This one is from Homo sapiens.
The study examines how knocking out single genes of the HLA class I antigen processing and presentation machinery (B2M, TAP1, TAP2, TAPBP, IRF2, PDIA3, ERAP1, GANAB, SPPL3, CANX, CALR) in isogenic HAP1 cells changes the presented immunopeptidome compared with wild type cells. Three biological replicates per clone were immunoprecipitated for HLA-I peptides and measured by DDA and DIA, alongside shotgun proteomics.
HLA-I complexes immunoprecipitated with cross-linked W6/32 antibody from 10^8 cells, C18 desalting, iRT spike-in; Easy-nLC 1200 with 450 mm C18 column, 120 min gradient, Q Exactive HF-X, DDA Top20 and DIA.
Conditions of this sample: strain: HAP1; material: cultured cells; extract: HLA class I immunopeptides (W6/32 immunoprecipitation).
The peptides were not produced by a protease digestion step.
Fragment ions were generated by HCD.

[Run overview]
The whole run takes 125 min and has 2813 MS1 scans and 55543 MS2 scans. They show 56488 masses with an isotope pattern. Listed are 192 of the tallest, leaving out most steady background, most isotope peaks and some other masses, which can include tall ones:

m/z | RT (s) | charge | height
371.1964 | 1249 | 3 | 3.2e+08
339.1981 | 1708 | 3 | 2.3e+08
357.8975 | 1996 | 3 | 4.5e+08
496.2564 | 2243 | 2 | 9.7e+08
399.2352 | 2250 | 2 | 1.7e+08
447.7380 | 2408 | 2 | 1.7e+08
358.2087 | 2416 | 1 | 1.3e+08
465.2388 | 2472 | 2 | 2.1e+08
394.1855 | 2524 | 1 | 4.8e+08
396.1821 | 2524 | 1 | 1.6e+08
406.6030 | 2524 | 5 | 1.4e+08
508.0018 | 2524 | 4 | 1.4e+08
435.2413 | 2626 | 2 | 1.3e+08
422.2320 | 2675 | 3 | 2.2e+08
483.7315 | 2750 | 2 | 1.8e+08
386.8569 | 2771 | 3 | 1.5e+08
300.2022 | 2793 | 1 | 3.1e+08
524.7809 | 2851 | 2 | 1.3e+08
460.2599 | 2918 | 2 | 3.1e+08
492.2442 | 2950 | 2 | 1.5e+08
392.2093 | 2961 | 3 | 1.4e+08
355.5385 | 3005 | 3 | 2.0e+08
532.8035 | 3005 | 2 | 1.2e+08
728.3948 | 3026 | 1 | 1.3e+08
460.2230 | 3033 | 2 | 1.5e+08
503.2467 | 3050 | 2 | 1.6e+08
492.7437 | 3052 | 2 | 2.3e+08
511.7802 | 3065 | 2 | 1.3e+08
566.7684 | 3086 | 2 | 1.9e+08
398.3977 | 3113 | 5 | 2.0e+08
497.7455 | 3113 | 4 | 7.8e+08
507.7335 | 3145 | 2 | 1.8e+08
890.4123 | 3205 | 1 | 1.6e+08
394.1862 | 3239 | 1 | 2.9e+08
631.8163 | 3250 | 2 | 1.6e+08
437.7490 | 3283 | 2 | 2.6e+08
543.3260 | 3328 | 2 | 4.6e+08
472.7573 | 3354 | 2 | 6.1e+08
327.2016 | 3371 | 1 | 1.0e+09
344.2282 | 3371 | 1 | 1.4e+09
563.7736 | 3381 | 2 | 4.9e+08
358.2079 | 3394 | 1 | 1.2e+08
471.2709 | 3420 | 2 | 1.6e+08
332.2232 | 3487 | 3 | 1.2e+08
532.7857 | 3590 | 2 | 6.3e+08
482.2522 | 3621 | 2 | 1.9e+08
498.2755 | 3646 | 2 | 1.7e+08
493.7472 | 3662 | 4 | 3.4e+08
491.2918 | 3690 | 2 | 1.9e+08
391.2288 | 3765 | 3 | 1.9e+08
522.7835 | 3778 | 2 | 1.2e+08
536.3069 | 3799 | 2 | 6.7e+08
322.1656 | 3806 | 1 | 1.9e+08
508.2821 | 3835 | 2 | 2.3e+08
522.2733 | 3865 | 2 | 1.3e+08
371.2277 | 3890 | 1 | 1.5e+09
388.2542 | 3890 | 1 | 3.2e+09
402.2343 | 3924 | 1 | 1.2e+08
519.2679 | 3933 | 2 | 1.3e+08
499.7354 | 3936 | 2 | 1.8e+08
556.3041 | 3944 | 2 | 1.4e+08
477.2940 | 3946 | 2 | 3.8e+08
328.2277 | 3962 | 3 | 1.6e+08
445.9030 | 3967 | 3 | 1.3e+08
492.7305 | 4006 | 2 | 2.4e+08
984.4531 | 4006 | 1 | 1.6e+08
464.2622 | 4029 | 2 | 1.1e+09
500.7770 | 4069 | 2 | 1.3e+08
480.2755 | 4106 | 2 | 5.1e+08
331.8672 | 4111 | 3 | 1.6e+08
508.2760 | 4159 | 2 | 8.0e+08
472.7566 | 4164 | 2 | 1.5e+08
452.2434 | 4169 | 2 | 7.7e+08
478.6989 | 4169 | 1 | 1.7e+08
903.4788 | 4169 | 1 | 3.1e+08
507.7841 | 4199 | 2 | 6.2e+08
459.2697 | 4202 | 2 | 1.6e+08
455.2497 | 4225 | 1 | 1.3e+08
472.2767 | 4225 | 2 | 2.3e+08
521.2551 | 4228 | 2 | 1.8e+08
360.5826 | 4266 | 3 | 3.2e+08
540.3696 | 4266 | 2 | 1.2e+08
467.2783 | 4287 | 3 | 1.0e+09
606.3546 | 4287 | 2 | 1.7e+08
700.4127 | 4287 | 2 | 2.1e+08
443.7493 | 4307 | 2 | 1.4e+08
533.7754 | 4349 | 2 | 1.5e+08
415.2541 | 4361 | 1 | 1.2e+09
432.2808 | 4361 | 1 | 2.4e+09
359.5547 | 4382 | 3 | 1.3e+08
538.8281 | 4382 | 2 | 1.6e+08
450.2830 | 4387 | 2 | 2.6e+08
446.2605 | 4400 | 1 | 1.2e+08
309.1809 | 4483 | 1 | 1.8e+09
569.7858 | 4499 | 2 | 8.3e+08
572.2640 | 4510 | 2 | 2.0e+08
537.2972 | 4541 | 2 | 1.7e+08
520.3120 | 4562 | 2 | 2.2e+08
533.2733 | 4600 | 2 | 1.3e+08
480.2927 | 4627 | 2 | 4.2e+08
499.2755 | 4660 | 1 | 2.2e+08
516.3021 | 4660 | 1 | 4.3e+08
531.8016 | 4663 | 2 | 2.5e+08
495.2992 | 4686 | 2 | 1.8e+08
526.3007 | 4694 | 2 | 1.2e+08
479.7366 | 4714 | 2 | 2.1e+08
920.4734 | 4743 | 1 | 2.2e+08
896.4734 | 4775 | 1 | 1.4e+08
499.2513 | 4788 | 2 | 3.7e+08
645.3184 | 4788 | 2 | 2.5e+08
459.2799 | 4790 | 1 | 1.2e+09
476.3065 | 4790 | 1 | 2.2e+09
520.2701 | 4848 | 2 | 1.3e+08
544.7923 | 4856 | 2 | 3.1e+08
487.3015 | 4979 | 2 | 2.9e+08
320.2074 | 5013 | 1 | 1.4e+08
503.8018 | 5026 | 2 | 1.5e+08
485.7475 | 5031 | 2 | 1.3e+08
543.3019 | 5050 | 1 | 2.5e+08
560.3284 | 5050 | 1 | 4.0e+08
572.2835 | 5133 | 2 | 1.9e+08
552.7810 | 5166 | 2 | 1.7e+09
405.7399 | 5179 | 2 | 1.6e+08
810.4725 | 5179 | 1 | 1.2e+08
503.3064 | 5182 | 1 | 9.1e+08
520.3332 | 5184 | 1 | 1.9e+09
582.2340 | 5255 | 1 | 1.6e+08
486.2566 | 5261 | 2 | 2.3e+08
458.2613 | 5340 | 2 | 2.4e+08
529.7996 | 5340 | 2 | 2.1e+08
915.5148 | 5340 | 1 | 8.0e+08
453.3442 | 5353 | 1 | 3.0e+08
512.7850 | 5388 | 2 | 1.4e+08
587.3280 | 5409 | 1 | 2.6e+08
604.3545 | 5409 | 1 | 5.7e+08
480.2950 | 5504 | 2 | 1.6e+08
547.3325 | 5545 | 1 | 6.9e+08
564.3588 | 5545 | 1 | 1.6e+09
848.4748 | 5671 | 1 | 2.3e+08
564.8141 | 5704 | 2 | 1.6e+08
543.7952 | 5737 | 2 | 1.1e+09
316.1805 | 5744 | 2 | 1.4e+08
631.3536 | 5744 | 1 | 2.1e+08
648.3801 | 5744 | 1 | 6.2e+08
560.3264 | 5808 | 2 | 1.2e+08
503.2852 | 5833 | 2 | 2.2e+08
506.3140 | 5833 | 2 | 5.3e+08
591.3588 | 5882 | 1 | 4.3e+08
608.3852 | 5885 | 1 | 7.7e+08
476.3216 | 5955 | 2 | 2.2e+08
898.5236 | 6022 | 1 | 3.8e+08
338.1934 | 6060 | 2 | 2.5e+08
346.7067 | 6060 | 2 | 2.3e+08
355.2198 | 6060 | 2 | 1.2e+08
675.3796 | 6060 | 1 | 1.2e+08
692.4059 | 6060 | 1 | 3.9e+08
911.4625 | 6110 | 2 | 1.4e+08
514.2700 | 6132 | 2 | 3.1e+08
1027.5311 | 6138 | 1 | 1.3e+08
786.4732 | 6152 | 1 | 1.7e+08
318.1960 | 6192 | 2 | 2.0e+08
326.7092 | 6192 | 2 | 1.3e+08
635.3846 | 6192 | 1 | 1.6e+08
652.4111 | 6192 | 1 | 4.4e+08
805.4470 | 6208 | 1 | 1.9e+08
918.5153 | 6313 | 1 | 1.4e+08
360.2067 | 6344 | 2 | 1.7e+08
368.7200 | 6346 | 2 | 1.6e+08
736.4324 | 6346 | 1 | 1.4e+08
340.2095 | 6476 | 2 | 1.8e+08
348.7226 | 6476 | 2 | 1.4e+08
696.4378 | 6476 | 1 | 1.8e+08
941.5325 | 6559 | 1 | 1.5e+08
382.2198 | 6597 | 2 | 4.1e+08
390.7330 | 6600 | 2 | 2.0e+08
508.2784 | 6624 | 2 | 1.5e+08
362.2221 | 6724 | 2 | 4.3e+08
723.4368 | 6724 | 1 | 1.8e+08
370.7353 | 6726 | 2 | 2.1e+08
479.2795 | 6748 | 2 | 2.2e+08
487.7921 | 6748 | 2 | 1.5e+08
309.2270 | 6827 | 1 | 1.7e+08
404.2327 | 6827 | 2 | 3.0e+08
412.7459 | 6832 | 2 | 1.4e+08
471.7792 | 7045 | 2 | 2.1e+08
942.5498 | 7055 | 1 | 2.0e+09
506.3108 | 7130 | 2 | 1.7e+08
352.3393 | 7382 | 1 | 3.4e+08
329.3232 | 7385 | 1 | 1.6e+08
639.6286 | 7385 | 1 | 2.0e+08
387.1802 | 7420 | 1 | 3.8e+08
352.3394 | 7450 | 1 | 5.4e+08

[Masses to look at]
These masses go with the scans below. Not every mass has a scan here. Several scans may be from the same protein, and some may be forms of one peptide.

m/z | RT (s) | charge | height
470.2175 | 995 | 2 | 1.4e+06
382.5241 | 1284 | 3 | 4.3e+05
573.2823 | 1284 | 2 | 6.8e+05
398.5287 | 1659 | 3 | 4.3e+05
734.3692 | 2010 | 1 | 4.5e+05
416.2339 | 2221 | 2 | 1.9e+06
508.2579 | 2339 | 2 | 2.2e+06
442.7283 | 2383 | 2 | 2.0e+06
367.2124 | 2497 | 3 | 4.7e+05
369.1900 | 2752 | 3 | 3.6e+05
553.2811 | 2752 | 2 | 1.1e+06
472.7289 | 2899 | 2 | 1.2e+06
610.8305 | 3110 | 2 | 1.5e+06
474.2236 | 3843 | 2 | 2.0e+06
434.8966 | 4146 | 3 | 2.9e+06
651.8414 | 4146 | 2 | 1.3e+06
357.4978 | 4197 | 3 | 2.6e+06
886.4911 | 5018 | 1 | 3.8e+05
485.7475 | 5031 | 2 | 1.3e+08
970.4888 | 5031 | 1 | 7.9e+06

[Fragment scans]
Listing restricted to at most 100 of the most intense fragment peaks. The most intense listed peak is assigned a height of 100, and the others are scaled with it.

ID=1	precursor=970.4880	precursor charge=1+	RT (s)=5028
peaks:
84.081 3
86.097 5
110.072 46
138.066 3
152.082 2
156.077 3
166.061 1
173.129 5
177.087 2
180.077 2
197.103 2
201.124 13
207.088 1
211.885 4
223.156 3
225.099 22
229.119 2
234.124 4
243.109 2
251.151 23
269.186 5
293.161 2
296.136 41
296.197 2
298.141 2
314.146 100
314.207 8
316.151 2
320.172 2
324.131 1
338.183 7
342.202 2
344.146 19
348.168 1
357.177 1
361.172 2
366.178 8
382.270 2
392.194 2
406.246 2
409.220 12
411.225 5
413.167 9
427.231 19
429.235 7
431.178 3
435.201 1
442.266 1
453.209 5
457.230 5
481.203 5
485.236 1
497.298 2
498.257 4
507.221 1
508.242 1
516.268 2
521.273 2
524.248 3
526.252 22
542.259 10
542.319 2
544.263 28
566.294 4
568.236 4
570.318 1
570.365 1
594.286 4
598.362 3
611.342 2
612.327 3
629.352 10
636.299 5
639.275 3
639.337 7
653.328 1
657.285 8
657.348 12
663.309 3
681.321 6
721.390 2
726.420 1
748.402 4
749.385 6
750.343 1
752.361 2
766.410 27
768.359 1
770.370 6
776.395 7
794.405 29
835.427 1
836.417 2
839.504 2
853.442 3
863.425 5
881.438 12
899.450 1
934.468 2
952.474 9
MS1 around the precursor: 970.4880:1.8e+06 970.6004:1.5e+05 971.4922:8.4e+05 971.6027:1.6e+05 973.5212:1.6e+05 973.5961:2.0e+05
Likeliest peptide: SLLDDLHSA
Chance of being right: 99%
From: Protein zyg-11 homolog B (ZYG11B, Q9C0D3)
Peak identities: 86.097 = immonium L/I, 110.072 = immonium H, 173.129 = a_2, 177.087 = y_2, 197.103 = int HS-CO, 201.124 = b_2, 207.088 = int HS-H2O, 223.156 = int LH-CO, 225.099 = int HS, 229.119 = int LD, 251.151 = int LH, 296.136 = y_3-H2O, 314.146 = y_3, 314.207 = b_3, 320.172 = int LHS-H2O, 338.183 = int LHS, 342.202 = int LLD, 344.146 = int LDD, 366.178 = int DLH, 409.220 = y_4-H2O, 411.225 = b_4-H2O, 427.231 = y_4, 429.235 = b_4, 453.209 = int DLHS, 457.230 = int LLDD, 481.203 = int DDLH, 516.268 = a_5, 524.248 = y_5-H2O, 526.252 = b_5-H2O, 542.259 = y_5, 544.263 = b_5, 629.352 = a_6, 639.275 = y_6-H2O, 639.337 = b_6-H2O, 657.285 = y_6, 657.348 = b_6, 752.361 = y_7-H2O, 766.410 = a_7, 770.370 = y_7, 776.395 = b_7-H2O, 794.405 = b_7, 853.442 = a_8, 863.425 = b_8-H2O, 881.438 = b_8, 952.474 = precursor-H2O

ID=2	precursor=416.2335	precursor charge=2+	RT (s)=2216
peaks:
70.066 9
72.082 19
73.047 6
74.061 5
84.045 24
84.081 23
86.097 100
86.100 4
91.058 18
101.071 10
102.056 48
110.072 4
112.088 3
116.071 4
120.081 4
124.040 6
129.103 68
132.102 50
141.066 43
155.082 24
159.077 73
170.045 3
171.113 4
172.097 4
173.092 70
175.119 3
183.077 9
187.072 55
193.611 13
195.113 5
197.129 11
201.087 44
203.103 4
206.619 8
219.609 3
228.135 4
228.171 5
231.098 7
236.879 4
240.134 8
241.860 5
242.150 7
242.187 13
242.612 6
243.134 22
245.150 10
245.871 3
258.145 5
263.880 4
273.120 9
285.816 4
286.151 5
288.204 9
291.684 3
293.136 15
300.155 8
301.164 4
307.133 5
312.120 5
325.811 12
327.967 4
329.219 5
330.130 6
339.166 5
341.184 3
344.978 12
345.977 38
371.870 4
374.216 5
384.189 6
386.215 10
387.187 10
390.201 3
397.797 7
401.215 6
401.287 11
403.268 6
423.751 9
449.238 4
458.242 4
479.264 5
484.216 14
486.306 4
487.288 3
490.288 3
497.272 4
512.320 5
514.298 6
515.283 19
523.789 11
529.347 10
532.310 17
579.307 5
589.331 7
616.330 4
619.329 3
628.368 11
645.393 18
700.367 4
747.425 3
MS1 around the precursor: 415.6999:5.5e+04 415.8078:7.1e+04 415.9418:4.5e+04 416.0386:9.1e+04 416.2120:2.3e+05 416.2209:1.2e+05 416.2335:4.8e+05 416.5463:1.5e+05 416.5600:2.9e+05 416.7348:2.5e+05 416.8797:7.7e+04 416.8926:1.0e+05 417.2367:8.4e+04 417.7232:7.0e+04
Likeliest peptide: GEIKSGQL
Chance of being right: 85%
From: Biotin--protein ligase (HLCS, P50747)
Peak identities: 84.045 = immonium E-H2O, 84.081 = immonium K-NH3, 86.097 = immonium L/I, 101.071 = immonium Q, 102.056 = immonium E, 132.102 = y_1, 159.077 = a_2, 187.072 = b_2, 242.150 = y_2-H2O, 243.134 = y_2-NH3, 258.145 = b_5++, 273.120 = int SGQ, 300.155 = b_3, 329.219 = int IKS, 387.187 = y_4-NH3, 401.215 = int KSGQ, 487.288 = a_5, 497.272 = b_5-H2O, 514.298 = y_5-H2O, 515.283 = b_5, 532.310 = y_5, 628.368 = y_6-NH3, 645.393 = y_6, 700.367 = b_7

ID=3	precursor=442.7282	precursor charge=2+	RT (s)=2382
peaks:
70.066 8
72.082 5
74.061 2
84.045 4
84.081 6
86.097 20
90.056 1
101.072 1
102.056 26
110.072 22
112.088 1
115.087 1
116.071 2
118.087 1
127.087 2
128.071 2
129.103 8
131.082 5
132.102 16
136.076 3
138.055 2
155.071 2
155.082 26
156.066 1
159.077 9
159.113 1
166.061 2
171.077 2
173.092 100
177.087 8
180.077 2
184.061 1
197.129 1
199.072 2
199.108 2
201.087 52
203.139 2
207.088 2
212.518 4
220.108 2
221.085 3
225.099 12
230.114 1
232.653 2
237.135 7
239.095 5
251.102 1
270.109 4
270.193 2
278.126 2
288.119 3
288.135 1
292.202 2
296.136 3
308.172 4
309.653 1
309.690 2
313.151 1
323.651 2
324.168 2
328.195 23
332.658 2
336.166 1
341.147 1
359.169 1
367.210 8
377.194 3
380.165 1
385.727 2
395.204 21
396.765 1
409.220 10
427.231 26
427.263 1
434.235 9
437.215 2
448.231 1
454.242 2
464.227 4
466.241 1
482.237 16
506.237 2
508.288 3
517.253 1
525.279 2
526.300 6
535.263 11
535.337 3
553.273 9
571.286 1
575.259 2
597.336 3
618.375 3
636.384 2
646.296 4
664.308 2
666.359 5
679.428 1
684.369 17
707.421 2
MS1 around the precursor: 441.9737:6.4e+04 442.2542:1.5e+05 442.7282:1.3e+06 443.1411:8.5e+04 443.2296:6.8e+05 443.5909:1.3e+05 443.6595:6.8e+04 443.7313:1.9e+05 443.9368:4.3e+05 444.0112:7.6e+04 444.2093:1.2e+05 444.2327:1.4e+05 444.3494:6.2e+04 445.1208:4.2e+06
Likeliest peptide: AEASVHLSA
Chance of being right: 75%
Other possibilities: AESAVHLSA 20%
The peaks leave doubt about the order of one residue pair.
From: Leucine-rich repeat-containing protein 31 (LRRC31, Q6UY01), if the peptide is right
Peak identities for the first candidate: 72.082 = immonium V, 84.045 = immonium E-H2O, 86.097 = immonium L/I, 90.056 = y_1, 102.056 = immonium E, 110.072 = immonium H, 159.077 = y_2-H2O, 173.092 = a_2, 177.087 = y_2, 201.087 = b_2, 237.135 = int VH, 270.109 = int EAS-H2O, 288.119 = int EAS, 324.168 = int SVH, 341.147 = b_4-H2O, 395.204 = int ASVH, 409.220 = y_4-H2O, 427.231 = y_4, 508.288 = y_5-H2O, 526.300 = y_5, 666.359 = y_7-H2O, 684.369 = y_7

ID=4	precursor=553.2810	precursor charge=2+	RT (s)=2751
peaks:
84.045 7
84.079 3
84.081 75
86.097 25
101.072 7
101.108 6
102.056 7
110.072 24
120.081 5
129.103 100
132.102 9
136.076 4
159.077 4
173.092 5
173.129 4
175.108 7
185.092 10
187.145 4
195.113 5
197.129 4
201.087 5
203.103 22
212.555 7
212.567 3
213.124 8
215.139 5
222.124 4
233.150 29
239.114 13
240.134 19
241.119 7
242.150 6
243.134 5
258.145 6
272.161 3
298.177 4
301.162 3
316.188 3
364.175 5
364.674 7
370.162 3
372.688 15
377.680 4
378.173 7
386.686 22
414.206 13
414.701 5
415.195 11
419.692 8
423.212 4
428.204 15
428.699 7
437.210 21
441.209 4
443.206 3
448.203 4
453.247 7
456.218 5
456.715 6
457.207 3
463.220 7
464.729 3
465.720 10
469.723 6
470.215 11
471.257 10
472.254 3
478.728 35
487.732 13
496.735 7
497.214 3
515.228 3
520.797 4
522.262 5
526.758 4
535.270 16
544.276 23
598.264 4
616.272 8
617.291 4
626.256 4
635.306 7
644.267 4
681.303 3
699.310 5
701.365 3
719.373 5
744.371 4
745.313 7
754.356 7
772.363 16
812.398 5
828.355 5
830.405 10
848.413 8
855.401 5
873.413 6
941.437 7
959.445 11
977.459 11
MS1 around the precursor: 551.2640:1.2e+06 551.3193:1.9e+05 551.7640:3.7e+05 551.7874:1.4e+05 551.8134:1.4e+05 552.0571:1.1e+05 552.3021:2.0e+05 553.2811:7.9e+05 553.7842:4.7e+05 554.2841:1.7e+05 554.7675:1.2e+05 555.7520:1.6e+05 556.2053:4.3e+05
Likeliest peptide: KEEFTHTTL
Chance of being right: 99%
From: H(+)/Cl(-) exchange transporter 3 (CLCN3, P51790)
Peak identities: 84.045 = immonium E-H2O, 84.081 = immonium K-NH3, 86.097 = immonium L/I, 101.108 = a_1, 102.056 = immonium E, 110.072 = immonium H, 120.081 = immonium F, 132.102 = y_1, 175.108 = int TT-CO, 185.092 = int TT-H2O, 203.103 = int TT, 215.139 = y_2-H2O, 233.150 = y_2, 239.114 = int TH, 240.134 = b_2-H2O, 241.119 = b_2-NH3, 258.145 = b_2, 316.188 = y_3-H2O, 370.162 = b_3-NH3, 377.680 = b_6-H2O++, 378.173 = b_6-NH3++, 386.686 = b_6++, 428.204 = b_7-H2O++, 428.699 = b_7-NH3++, 437.210 = b_7++, 441.209 = int THTT, 453.247 = y_4-H2O, 471.257 = y_4, 478.728 = b_8-H2O++, 487.732 = b_8++, 515.228 = int EFTH, 544.276 = precursor-H2O++, 617.291 = b_5-H2O, 635.306 = b_5, 701.365 = y_6-H2O, 719.373 = y_6, 744.371 = a_6, 754.356 = b_6-H2O, 772.363 = b_6, 830.405 = y_7-H2O, 848.413 = y_7, 855.401 = b_7-H2O, 873.413 = b_7, 959.445 = y_8-H2O, 977.459 = y_8

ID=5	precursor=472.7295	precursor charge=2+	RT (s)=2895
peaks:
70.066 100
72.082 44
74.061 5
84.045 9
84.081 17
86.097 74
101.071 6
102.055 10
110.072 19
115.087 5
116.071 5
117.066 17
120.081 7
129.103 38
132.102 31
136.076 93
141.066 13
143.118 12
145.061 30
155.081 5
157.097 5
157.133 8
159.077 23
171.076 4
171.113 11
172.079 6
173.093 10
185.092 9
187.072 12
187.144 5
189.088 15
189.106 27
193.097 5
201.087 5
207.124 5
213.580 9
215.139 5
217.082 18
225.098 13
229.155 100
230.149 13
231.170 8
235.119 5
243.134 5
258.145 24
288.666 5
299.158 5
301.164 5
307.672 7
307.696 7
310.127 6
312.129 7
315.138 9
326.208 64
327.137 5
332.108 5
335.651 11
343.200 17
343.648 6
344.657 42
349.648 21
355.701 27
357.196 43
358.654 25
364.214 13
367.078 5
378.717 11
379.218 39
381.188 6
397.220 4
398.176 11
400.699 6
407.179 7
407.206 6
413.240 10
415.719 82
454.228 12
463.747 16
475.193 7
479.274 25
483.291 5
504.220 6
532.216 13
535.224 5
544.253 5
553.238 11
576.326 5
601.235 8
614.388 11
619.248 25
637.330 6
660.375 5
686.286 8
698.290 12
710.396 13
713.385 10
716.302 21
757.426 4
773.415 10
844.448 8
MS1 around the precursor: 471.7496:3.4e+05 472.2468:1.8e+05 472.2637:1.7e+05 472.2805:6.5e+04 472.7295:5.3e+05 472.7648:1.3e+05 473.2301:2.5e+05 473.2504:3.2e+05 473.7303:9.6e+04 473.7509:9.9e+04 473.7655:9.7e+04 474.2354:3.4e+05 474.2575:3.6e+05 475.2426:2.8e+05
Likeliest peptide: SGYSHSPPL
Chance of being right: 98%
From: Nuclear factor interleukin-3-regulated protein (NFIL3, Q16649)
Peak identities: 70.066 = immonium P, 86.097 = immonium L/I, 110.072 = immonium H, 117.066 = a_2, 132.102 = y_1, 136.076 = immonium Y, 145.061 = b_2, 157.097 = int SP-CO, 185.092 = int SP, 225.098 = int SH, 229.155 = y_2, 310.127 = b_6++, 312.129 = int SHS, 326.208 = y_3, 349.648 = b_7-H2O++, 358.654 = b_7++, 398.176 = b_8-H2O++, 400.699 = y_7++, 407.179 = b_8++, 413.240 = y_4, 475.193 = int YSHS, 504.220 = a_5, 532.216 = b_5, 601.235 = b_6-H2O, 619.248 = b_6, 637.330 = y_6, 698.290 = b_7-H2O, 716.302 = b_7

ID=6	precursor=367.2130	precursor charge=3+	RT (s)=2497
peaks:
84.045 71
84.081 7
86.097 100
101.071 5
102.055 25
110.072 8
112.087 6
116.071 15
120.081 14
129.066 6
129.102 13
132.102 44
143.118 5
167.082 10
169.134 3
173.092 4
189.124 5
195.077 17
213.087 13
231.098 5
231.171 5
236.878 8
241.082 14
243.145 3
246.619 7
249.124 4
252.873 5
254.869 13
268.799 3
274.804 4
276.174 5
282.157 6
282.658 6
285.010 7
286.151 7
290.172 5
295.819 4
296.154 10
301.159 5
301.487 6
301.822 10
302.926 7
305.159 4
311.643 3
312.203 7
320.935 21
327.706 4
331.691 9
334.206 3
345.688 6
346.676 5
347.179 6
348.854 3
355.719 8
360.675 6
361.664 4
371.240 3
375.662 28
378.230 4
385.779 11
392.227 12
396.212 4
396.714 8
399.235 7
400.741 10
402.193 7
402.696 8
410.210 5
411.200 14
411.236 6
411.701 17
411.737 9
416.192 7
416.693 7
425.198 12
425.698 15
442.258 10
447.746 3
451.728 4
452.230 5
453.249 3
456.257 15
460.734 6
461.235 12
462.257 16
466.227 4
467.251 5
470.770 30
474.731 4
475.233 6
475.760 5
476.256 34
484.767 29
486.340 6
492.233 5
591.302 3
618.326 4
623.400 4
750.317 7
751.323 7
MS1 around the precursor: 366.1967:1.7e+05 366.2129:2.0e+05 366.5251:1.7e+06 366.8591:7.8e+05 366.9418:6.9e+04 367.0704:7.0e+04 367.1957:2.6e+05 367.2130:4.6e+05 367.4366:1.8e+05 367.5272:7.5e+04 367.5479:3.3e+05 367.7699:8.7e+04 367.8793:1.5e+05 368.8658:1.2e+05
Likeliest peptide: REIVREQGL
Chance of being right: 99%
From: Tricarboxylate transport protein, mitochondrial (SLC25A1, P53007)
Peak identities: 84.045 = immonium E-H2O, 86.097 = immonium L/I, 101.071 = immonium Q, 102.055 = immonium E, 112.087 = immonium R-NH3, 132.102 = y_1, 189.124 = y_2, 286.151 = b_2, 327.706 = b_5++, 371.240 = a_3, 392.227 = b_6++, 399.235 = b_3, 447.746 = b_7-NH3++, 456.257 = b_7++, 475.760 = b_8-H2O++, 476.256 = b_8-NH3++, 484.767 = b_8++

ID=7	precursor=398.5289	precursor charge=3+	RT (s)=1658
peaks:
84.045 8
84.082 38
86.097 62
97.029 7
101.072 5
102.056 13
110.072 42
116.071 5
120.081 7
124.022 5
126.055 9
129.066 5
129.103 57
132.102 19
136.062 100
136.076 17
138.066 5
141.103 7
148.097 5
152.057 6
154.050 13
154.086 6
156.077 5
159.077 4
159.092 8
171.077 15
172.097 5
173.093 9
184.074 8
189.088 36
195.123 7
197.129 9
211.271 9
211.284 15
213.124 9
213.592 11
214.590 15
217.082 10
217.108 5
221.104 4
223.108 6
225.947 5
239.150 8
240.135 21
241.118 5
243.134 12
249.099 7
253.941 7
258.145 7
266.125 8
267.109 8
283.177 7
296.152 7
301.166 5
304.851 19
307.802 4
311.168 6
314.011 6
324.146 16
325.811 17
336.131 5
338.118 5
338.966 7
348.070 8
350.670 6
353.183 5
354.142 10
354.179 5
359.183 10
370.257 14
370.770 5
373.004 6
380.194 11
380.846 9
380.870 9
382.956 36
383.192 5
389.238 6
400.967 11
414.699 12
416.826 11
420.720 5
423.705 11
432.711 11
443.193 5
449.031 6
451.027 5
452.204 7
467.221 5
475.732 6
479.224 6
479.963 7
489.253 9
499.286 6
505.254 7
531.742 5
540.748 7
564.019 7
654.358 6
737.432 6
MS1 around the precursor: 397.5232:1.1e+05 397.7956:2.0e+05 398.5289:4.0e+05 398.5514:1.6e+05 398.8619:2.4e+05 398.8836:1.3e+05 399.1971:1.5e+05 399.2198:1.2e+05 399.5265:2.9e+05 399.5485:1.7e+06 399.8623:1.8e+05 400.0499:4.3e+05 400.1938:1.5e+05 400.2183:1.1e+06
Likeliest peptide: SEHWHQKEL
Chance of being right: 99%
From: Nuclear factor interleukin-3-regulated protein (NFIL3, Q16649)
Peak identities: 84.045 = immonium E-H2O, 84.082 = immonium K-NH3, 86.097 = immonium L/I, 101.072 = immonium Q, 102.056 = immonium E, 110.072 = immonium H, 132.102 = y_1, 159.092 = immonium W, 189.088 = a_2, 195.123 = y_3++, 217.082 = b_2, 243.134 = y_2-H2O, 336.131 = b_3-H2O, 354.142 = b_3, 389.238 = y_3, 420.720 = y_6++, 452.204 = int WHQ, 467.221 = b_7++, 489.253 = y_7++, 499.286 = y_4-H2O, 531.742 = b_8++, 654.358 = y_5

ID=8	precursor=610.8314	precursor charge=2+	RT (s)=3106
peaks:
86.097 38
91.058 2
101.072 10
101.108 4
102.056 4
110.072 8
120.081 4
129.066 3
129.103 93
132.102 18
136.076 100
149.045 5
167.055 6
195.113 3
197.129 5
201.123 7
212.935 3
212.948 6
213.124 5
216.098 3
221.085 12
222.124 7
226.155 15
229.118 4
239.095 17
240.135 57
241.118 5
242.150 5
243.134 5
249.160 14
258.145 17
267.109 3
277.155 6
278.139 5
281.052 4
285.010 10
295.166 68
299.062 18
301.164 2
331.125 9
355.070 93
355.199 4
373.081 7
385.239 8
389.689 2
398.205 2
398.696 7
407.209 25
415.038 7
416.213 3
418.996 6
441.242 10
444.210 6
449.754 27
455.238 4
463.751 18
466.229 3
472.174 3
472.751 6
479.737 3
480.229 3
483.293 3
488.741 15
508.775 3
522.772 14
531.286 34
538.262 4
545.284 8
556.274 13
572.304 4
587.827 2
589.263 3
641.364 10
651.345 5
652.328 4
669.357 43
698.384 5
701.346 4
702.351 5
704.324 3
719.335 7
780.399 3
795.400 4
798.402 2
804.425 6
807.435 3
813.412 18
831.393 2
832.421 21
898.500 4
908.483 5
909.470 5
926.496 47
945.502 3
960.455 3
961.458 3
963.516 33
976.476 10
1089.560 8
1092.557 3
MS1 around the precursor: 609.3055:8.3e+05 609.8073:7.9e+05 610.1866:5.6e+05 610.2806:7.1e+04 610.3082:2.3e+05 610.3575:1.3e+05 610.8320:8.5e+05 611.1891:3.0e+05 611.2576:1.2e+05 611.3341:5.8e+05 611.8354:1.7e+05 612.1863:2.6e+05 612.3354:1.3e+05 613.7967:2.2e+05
Likeliest peptide: KEPKSQDIYL
Chance of being right: 99%
From: Large ribosomal subunit protein eL18 (RPL18, Q07020)
Peak identities: 86.097 = immonium L/I, 101.072 = immonium Q, 101.108 = a_1, 102.056 = immonium E, 132.102 = y_1, 136.076 = immonium Y, 201.123 = int DI-CO, 216.098 = int SQ, 226.155 = int PK, 229.118 = int DI, 240.135 = b_2-H2O, 241.118 = b_2-NH3, 258.145 = b_2, 277.155 = b_5-NH3++, 295.166 = y_2, 331.125 = int SQD, 355.199 = b_3, 398.205 = b_7-H2O++, 398.696 = b_7-NH3++, 407.209 = b_7++, 444.210 = int SQDI, 455.238 = b_8-NH3++, 463.751 = b_8++, 483.293 = b_4, 545.284 = b_9++, 556.274 = int PKSQD, 669.357 = int PKSQDI, 698.384 = b_6, 795.400 = b_7-H2O, 813.412 = b_7, 898.500 = a_8, 908.483 = b_8-H2O, 909.470 = b_8-NH3, 926.496 = b_8, 945.502 = y_8-H2O, 963.516 = y_8, 1089.560 = b_9, 1092.557 = y_9

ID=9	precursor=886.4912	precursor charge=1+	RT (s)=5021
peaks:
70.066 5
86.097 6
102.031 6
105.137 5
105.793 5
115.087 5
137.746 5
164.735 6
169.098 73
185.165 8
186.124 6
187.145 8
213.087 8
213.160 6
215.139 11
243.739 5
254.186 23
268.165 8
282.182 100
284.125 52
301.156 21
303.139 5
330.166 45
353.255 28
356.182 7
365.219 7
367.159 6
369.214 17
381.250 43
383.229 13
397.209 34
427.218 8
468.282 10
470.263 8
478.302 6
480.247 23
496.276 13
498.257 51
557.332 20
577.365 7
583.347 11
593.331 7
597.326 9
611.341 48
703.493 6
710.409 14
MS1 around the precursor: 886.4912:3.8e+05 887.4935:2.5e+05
Likeliest peptide: TLDPAIVSA
Chance of being right: 99%
From: Caprin-1 (CAPRIN1, Q14444)
Peak identities: 70.066 = immonium P, 86.097 = immonium L/I, 187.145 = a_2, 215.139 = b_2, 282.182 = int PAI, 284.125 = int DPA, 330.166 = b_3, 381.250 = int PAIV, 397.209 = int LDPA, 427.218 = b_4, 468.282 = int PAIVS, 470.263 = a_5, 480.247 = b_5-H2O, 498.257 = b_5, 557.332 = y_6, 583.347 = a_6, 593.331 = b_6-H2O, 611.341 = b_6, 710.409 = b_7

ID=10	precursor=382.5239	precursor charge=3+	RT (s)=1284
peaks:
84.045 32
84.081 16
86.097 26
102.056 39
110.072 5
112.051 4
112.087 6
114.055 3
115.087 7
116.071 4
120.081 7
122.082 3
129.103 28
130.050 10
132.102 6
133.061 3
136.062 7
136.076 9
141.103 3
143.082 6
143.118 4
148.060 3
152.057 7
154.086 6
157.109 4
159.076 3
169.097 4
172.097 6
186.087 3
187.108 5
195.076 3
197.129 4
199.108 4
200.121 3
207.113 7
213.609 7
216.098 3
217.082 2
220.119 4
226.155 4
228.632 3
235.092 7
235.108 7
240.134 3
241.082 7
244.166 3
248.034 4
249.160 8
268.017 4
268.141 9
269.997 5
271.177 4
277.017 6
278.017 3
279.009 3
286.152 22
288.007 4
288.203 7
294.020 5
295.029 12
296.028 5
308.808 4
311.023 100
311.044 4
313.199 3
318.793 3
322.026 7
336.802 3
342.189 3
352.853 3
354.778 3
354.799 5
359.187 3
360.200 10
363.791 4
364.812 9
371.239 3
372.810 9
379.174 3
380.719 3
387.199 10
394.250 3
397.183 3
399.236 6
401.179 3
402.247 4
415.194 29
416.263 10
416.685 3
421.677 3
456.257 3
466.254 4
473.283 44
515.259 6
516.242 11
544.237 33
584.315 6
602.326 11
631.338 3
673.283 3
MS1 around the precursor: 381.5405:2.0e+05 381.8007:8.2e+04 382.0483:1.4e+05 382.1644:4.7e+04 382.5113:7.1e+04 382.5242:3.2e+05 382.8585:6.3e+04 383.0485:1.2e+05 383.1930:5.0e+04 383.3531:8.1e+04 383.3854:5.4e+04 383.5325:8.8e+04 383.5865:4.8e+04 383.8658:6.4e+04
Likeliest peptide: REEEEGQRL
Chance of being right: 99%
From: TATA box-binding protein-associated factor RNA polymerase I subunit C (TAF1C, Q15572)
Peak identities: 84.045 = immonium E-H2O, 86.097 = immonium L/I, 102.056 = immonium E, 112.087 = immonium R-NH3, 132.102 = y_1, 200.121 = y_3-NH3++, 228.632 = y_4-NH3++, 268.141 = b_2-H2O, 271.177 = y_2-NH3, 286.152 = b_2, 288.203 = y_2, 342.189 = int GQR, 387.199 = a_3, 397.183 = b_3-H2O, 399.236 = y_3-NH3, 415.194 = b_3, 416.263 = y_3, 456.257 = y_4-NH3, 473.283 = y_4, 516.242 = a_4, 544.237 = b_4, 584.315 = y_5-H2O, 602.326 = y_5, 673.283 = b_5

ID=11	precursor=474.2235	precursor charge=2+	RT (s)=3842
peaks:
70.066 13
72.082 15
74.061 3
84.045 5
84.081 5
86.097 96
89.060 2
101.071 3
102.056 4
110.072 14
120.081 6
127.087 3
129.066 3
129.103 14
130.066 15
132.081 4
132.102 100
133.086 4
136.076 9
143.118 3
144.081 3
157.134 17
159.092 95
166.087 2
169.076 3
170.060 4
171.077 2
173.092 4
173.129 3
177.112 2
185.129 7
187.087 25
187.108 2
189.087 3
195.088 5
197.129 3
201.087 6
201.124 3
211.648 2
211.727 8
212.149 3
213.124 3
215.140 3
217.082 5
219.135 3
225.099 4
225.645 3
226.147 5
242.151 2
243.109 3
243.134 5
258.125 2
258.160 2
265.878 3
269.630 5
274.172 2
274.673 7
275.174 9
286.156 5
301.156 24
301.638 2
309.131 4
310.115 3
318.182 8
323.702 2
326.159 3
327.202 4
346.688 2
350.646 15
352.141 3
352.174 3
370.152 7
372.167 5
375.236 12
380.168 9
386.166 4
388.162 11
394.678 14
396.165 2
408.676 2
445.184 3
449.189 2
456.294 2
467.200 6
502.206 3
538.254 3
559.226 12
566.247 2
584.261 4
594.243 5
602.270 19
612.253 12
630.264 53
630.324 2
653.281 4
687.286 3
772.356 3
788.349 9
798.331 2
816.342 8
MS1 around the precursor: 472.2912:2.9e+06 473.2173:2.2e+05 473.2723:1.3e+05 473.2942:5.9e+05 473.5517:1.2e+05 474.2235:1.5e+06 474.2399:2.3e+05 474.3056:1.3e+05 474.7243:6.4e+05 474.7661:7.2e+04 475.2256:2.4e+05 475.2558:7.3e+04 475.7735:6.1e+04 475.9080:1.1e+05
Likeliest peptide: not identified

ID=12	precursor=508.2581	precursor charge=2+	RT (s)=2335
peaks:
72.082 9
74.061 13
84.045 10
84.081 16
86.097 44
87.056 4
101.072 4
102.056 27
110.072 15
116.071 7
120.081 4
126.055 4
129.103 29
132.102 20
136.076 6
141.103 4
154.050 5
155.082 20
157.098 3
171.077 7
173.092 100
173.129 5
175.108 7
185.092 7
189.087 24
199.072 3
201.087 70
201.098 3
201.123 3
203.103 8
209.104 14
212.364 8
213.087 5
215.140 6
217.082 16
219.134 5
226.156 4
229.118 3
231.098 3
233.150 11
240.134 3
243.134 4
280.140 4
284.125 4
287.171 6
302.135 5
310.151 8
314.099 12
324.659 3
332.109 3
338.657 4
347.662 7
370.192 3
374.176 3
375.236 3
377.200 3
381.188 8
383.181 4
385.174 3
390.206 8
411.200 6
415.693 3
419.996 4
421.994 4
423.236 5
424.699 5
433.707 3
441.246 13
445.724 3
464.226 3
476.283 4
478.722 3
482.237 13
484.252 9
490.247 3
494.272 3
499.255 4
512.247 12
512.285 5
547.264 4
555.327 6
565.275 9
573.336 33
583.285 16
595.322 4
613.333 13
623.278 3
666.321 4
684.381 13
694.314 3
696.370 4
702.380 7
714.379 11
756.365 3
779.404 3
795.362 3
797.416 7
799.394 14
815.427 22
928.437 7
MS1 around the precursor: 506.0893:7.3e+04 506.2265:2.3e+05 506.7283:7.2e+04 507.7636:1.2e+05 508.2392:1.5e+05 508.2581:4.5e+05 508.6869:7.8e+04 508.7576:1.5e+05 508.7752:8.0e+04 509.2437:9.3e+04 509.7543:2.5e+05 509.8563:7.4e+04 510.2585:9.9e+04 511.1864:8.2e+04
Likeliest peptide: AETTTAHATL
Chance of being right: 99%
From: Dihydropyrimidinase-related protein 5 (DPYSL5, Q9BPU6)
Peak identities: 74.061 = immonium T, 84.045 = immonium E-H2O, 86.097 = immonium L/I, 102.056 = immonium E, 110.072 = immonium H, 132.102 = y_1, 173.092 = a_2, 175.108 = int TT-CO, 185.092 = int TT-H2O, 201.087 = b_2, 203.103 = int TT, 209.104 = int AH, 213.087 = int ET-H2O, 215.140 = y_2-H2O, 231.098 = int ET, 233.150 = y_2, 280.140 = int AHA, 284.125 = b_3-H2O, 302.135 = b_3, 310.151 = int TAH, 347.662 = b_7-H2O++, 381.188 = int TAHA, 383.181 = b_8-H2O++, 385.174 = b_4-H2O, 411.200 = int TTAH, 423.236 = y_4-H2O, 433.707 = b_9-H2O++, 441.246 = y_4, 494.272 = y_5-H2O, 499.255 = precursor-H2O++, 512.285 = y_5, 595.322 = y_6-H2O, 613.333 = y_6, 694.314 = b_7-H2O, 696.370 = y_7-H2O, 714.379 = y_7, 797.416 = y_8-H2O, 815.427 = y_8

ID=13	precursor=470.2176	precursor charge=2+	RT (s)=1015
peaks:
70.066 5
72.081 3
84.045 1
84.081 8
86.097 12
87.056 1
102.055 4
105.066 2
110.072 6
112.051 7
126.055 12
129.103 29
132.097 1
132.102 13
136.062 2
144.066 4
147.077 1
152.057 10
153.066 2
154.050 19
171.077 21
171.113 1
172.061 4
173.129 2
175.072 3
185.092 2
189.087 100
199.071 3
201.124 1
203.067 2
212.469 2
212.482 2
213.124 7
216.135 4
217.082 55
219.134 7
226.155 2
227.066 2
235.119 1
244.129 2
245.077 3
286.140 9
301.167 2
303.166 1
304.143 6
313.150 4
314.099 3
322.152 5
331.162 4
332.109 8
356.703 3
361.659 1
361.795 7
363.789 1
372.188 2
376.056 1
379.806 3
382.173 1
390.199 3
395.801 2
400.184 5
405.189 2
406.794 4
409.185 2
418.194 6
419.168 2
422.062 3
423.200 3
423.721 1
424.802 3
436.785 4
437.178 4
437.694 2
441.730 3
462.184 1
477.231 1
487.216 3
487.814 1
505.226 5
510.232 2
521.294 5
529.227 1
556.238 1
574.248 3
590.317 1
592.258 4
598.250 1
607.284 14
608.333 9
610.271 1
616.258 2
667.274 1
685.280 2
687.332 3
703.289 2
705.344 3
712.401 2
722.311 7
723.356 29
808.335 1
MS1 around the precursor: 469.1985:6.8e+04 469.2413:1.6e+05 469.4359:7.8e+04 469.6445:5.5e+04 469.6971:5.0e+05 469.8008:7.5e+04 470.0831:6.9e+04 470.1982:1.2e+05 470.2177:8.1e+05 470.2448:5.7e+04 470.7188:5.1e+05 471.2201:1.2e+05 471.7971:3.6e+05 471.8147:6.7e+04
Likeliest peptide: SEDSKSSSL
Chance of being right: 99%
From: Sex comb on midleg-like protein 2 (SCML2, Q9UQR0)
Peak identities: 84.045 = immonium E-H2O, 84.081 = immonium K-NH3, 86.097 = immonium L/I, 102.055 = immonium E, 132.102 = y_1, 147.077 = int SS-CO, 175.072 = int SS, 189.087 = a_2, 199.071 = b_2-H2O, 201.124 = y_2-H2O, 203.067 = int DS, 216.135 = int SK, 217.082 = b_2, 219.134 = y_2, 227.066 = int ED-H2O, 245.077 = int ED, 303.166 = int SKS, 313.150 = int DSK-H2O, 314.099 = b_3-H2O, 331.162 = int DSK, 332.109 = b_3, 390.199 = int SKSS, 418.194 = int DSKS, 521.294 = y_5, 529.227 = b_5-H2O, 590.317 = y_6-H2O, 616.258 = b_6-H2O, 703.289 = b_7-H2O, 705.344 = y_7-H2O, 723.356 = y_7, 808.335 = b_8

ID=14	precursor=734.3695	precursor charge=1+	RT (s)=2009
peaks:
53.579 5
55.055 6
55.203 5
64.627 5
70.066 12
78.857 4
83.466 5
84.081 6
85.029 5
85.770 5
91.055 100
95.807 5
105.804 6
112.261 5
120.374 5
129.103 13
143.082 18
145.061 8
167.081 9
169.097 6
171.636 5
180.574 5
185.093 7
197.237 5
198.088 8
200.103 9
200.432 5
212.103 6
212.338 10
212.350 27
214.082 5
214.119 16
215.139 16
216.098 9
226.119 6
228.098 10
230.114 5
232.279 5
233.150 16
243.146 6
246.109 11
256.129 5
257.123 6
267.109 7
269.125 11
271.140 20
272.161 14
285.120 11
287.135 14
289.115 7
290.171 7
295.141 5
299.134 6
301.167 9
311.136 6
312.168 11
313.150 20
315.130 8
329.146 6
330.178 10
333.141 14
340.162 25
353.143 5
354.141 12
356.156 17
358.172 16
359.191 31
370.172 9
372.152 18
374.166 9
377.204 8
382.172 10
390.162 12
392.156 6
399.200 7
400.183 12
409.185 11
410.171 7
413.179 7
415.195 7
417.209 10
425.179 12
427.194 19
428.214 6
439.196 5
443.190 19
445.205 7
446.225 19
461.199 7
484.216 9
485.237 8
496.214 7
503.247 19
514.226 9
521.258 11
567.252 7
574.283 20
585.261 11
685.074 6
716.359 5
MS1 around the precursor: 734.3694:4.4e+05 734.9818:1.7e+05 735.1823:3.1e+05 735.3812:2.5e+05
Likeliest peptide: AAAGSSGTL
Chance of being right: 99%
From: Androgen receptor (AR, P10275)
Peak identities: 143.082 = b_2, 198.088 = int AGS-H2O, 200.103 = int AAG, 214.119 = b_3, 215.139 = y_2-H2O, 216.098 = int AGS, 228.098 = int SGT-H2O, 233.150 = y_2, 243.146 = a_4, 246.109 = int SGT, 271.140 = b_4, 272.161 = y_3-H2O, 287.135 = int AAGS, 289.115 = int GSSG, 290.171 = y_3, 330.178 = a_5, 333.141 = int SSGT, 340.162 = b_5-H2O, 358.172 = b_5, 359.191 = y_4-H2O, 377.204 = y_4, 417.209 = a_6, 427.194 = b_6-H2O, 445.205 = b_6, 446.225 = y_5-H2O, 484.216 = b_7-H2O, 503.247 = y_6-H2O, 521.258 = y_6, 574.283 = y_7-H2O, 585.261 = b_8-H2O, 716.359 = precursor-H2O

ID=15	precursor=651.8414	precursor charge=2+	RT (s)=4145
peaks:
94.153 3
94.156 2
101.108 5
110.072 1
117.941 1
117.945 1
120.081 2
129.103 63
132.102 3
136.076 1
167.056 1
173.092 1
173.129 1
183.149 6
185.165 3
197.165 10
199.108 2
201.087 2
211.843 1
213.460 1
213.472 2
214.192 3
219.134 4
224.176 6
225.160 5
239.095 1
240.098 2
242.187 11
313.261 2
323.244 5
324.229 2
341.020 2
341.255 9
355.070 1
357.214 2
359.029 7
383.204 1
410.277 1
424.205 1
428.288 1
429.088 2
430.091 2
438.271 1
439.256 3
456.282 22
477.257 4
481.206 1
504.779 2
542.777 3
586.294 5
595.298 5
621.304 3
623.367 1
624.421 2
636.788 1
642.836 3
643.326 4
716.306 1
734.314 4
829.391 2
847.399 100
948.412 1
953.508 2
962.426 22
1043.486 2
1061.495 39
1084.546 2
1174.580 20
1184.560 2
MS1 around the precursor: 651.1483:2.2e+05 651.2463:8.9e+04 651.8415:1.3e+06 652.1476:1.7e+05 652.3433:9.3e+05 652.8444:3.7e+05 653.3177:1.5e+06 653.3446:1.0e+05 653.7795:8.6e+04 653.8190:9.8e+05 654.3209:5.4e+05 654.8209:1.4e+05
Likeliest peptide: KLVDPERDMSL
Chance of being right: 99%
From: Caprin-1 (CAPRIN1, Q14444)
Peak identities: 101.108 = a_1, 132.102 = y_1, 214.192 = a_2, 219.134 = y_2, 224.176 = b_2-H2O, 225.160 = b_2-NH3, 242.187 = b_2, 313.261 = a_3, 323.244 = b_3-H2O, 324.229 = b_3-NH3, 341.255 = b_3, 383.204 = int PER, 424.205 = y_7++, 428.288 = a_4, 438.271 = b_4-H2O, 439.256 = b_4-NH3, 456.282 = b_4, 477.257 = b_8++, 542.777 = b_9++, 586.294 = b_10++, 621.304 = y_5, 642.836 = precursor-H2O++, 643.326 = precursor-NH3++, 716.306 = int PERDMS, 829.391 = y_7-H2O, 847.399 = y_7, 953.508 = b_8, 962.426 = y_8, 1043.486 = y_9-H2O, 1061.495 = y_9, 1084.546 = b_9, 1174.580 = y_10

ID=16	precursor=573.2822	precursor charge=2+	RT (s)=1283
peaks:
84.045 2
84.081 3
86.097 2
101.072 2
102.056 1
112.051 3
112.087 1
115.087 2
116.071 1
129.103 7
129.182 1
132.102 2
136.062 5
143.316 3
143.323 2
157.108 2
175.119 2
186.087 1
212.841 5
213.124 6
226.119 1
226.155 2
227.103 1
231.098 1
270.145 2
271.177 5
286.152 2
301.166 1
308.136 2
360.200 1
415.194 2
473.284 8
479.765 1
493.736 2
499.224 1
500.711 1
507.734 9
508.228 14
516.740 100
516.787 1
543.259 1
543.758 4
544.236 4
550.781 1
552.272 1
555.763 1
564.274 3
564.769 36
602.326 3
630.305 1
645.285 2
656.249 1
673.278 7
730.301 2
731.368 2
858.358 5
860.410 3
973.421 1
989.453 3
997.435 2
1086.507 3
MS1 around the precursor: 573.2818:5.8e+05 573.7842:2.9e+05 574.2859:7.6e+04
Same neutral mass as scan 10, at another charge and at about the same time. Shared peaks include that scan's b_2, b_3, b_4, b_5, y_1, y_4 and y_5.
Likeliest peptide: REEEEGQRL
Chance of being right: 99%
From: TATA box-binding protein-associated factor RNA polymerase I subunit C (TAF1C, Q15572)
Peak identities: 84.045 = immonium E-H2O, 86.097 = immonium L/I, 101.072 = immonium Q, 102.056 = immonium E, 112.087 = immonium R-NH3, 132.102 = y_1, 271.177 = y_2-NH3, 286.152 = b_2, 415.194 = b_3, 473.284 = y_4, 499.224 = b_8-NH3++, 507.734 = b_8++, 544.236 = b_4, 564.274 = precursor-H2O++, 564.769 = precursor-NH3++, 602.326 = y_5, 645.285 = a_5, 656.249 = b_5-NH3, 673.278 = b_5, 730.301 = b_6, 731.368 = y_6, 858.358 = b_7, 860.410 = y_7, 989.453 = y_8, 997.435 = b_8-NH3

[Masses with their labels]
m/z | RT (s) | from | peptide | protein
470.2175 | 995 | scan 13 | SEDSKSSSL | SCML2
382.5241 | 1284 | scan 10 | REEEEGQRL | TAF1C
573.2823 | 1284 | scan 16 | REEEEGQRL | TAF1C
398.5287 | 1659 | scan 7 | SEHWHQKEL | NFIL3
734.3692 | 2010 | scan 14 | AAAGSSGTL | AR
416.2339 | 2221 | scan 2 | GEIKSGQL | HLCS
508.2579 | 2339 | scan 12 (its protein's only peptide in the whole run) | AETTTAHATL | DPYSL5 (rests on one peptide)
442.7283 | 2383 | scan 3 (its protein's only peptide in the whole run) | AEASVHLSA (uncertain) | LRRC31, if the peptide is right (rests on one peptide)
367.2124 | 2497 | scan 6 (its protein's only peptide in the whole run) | REIVREQGL | SLC25A1 (rests on one peptide)
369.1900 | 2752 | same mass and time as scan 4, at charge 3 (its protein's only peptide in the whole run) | KEEFTHTTL | CLCN3 (rests on one peptide)
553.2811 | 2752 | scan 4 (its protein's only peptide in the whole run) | KEEFTHTTL | CLCN3 (rests on one peptide)
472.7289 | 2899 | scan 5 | SGYSHSPPL | NFIL3
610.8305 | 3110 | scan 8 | KEPKSQDIYL | RPL18
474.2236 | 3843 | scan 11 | unknown | -
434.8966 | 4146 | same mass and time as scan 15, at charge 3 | KLVDPERDMSL | CAPRIN1
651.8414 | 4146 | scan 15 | KLVDPERDMSL | CAPRIN1
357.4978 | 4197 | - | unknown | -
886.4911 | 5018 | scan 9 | TLDPAIVSA | CAPRIN1
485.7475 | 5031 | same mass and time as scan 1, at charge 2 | SLLDDLHSA | ZYG11B
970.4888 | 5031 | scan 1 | SLLDDLHSA | ZYG11B

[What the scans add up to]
- Scans 5 and 7: 2 peptides of Nuclear factor interleukin-3-regulated protein (NFIL3, Q16649). These scans cover residues 253-261 and 395-403 of its 462 residues.
- Scans 9 and 15: 2 peptides of Caprin-1 (CAPRIN1, Q14444). These scans cover residues 191-201 and 384-392 of its 709 residues.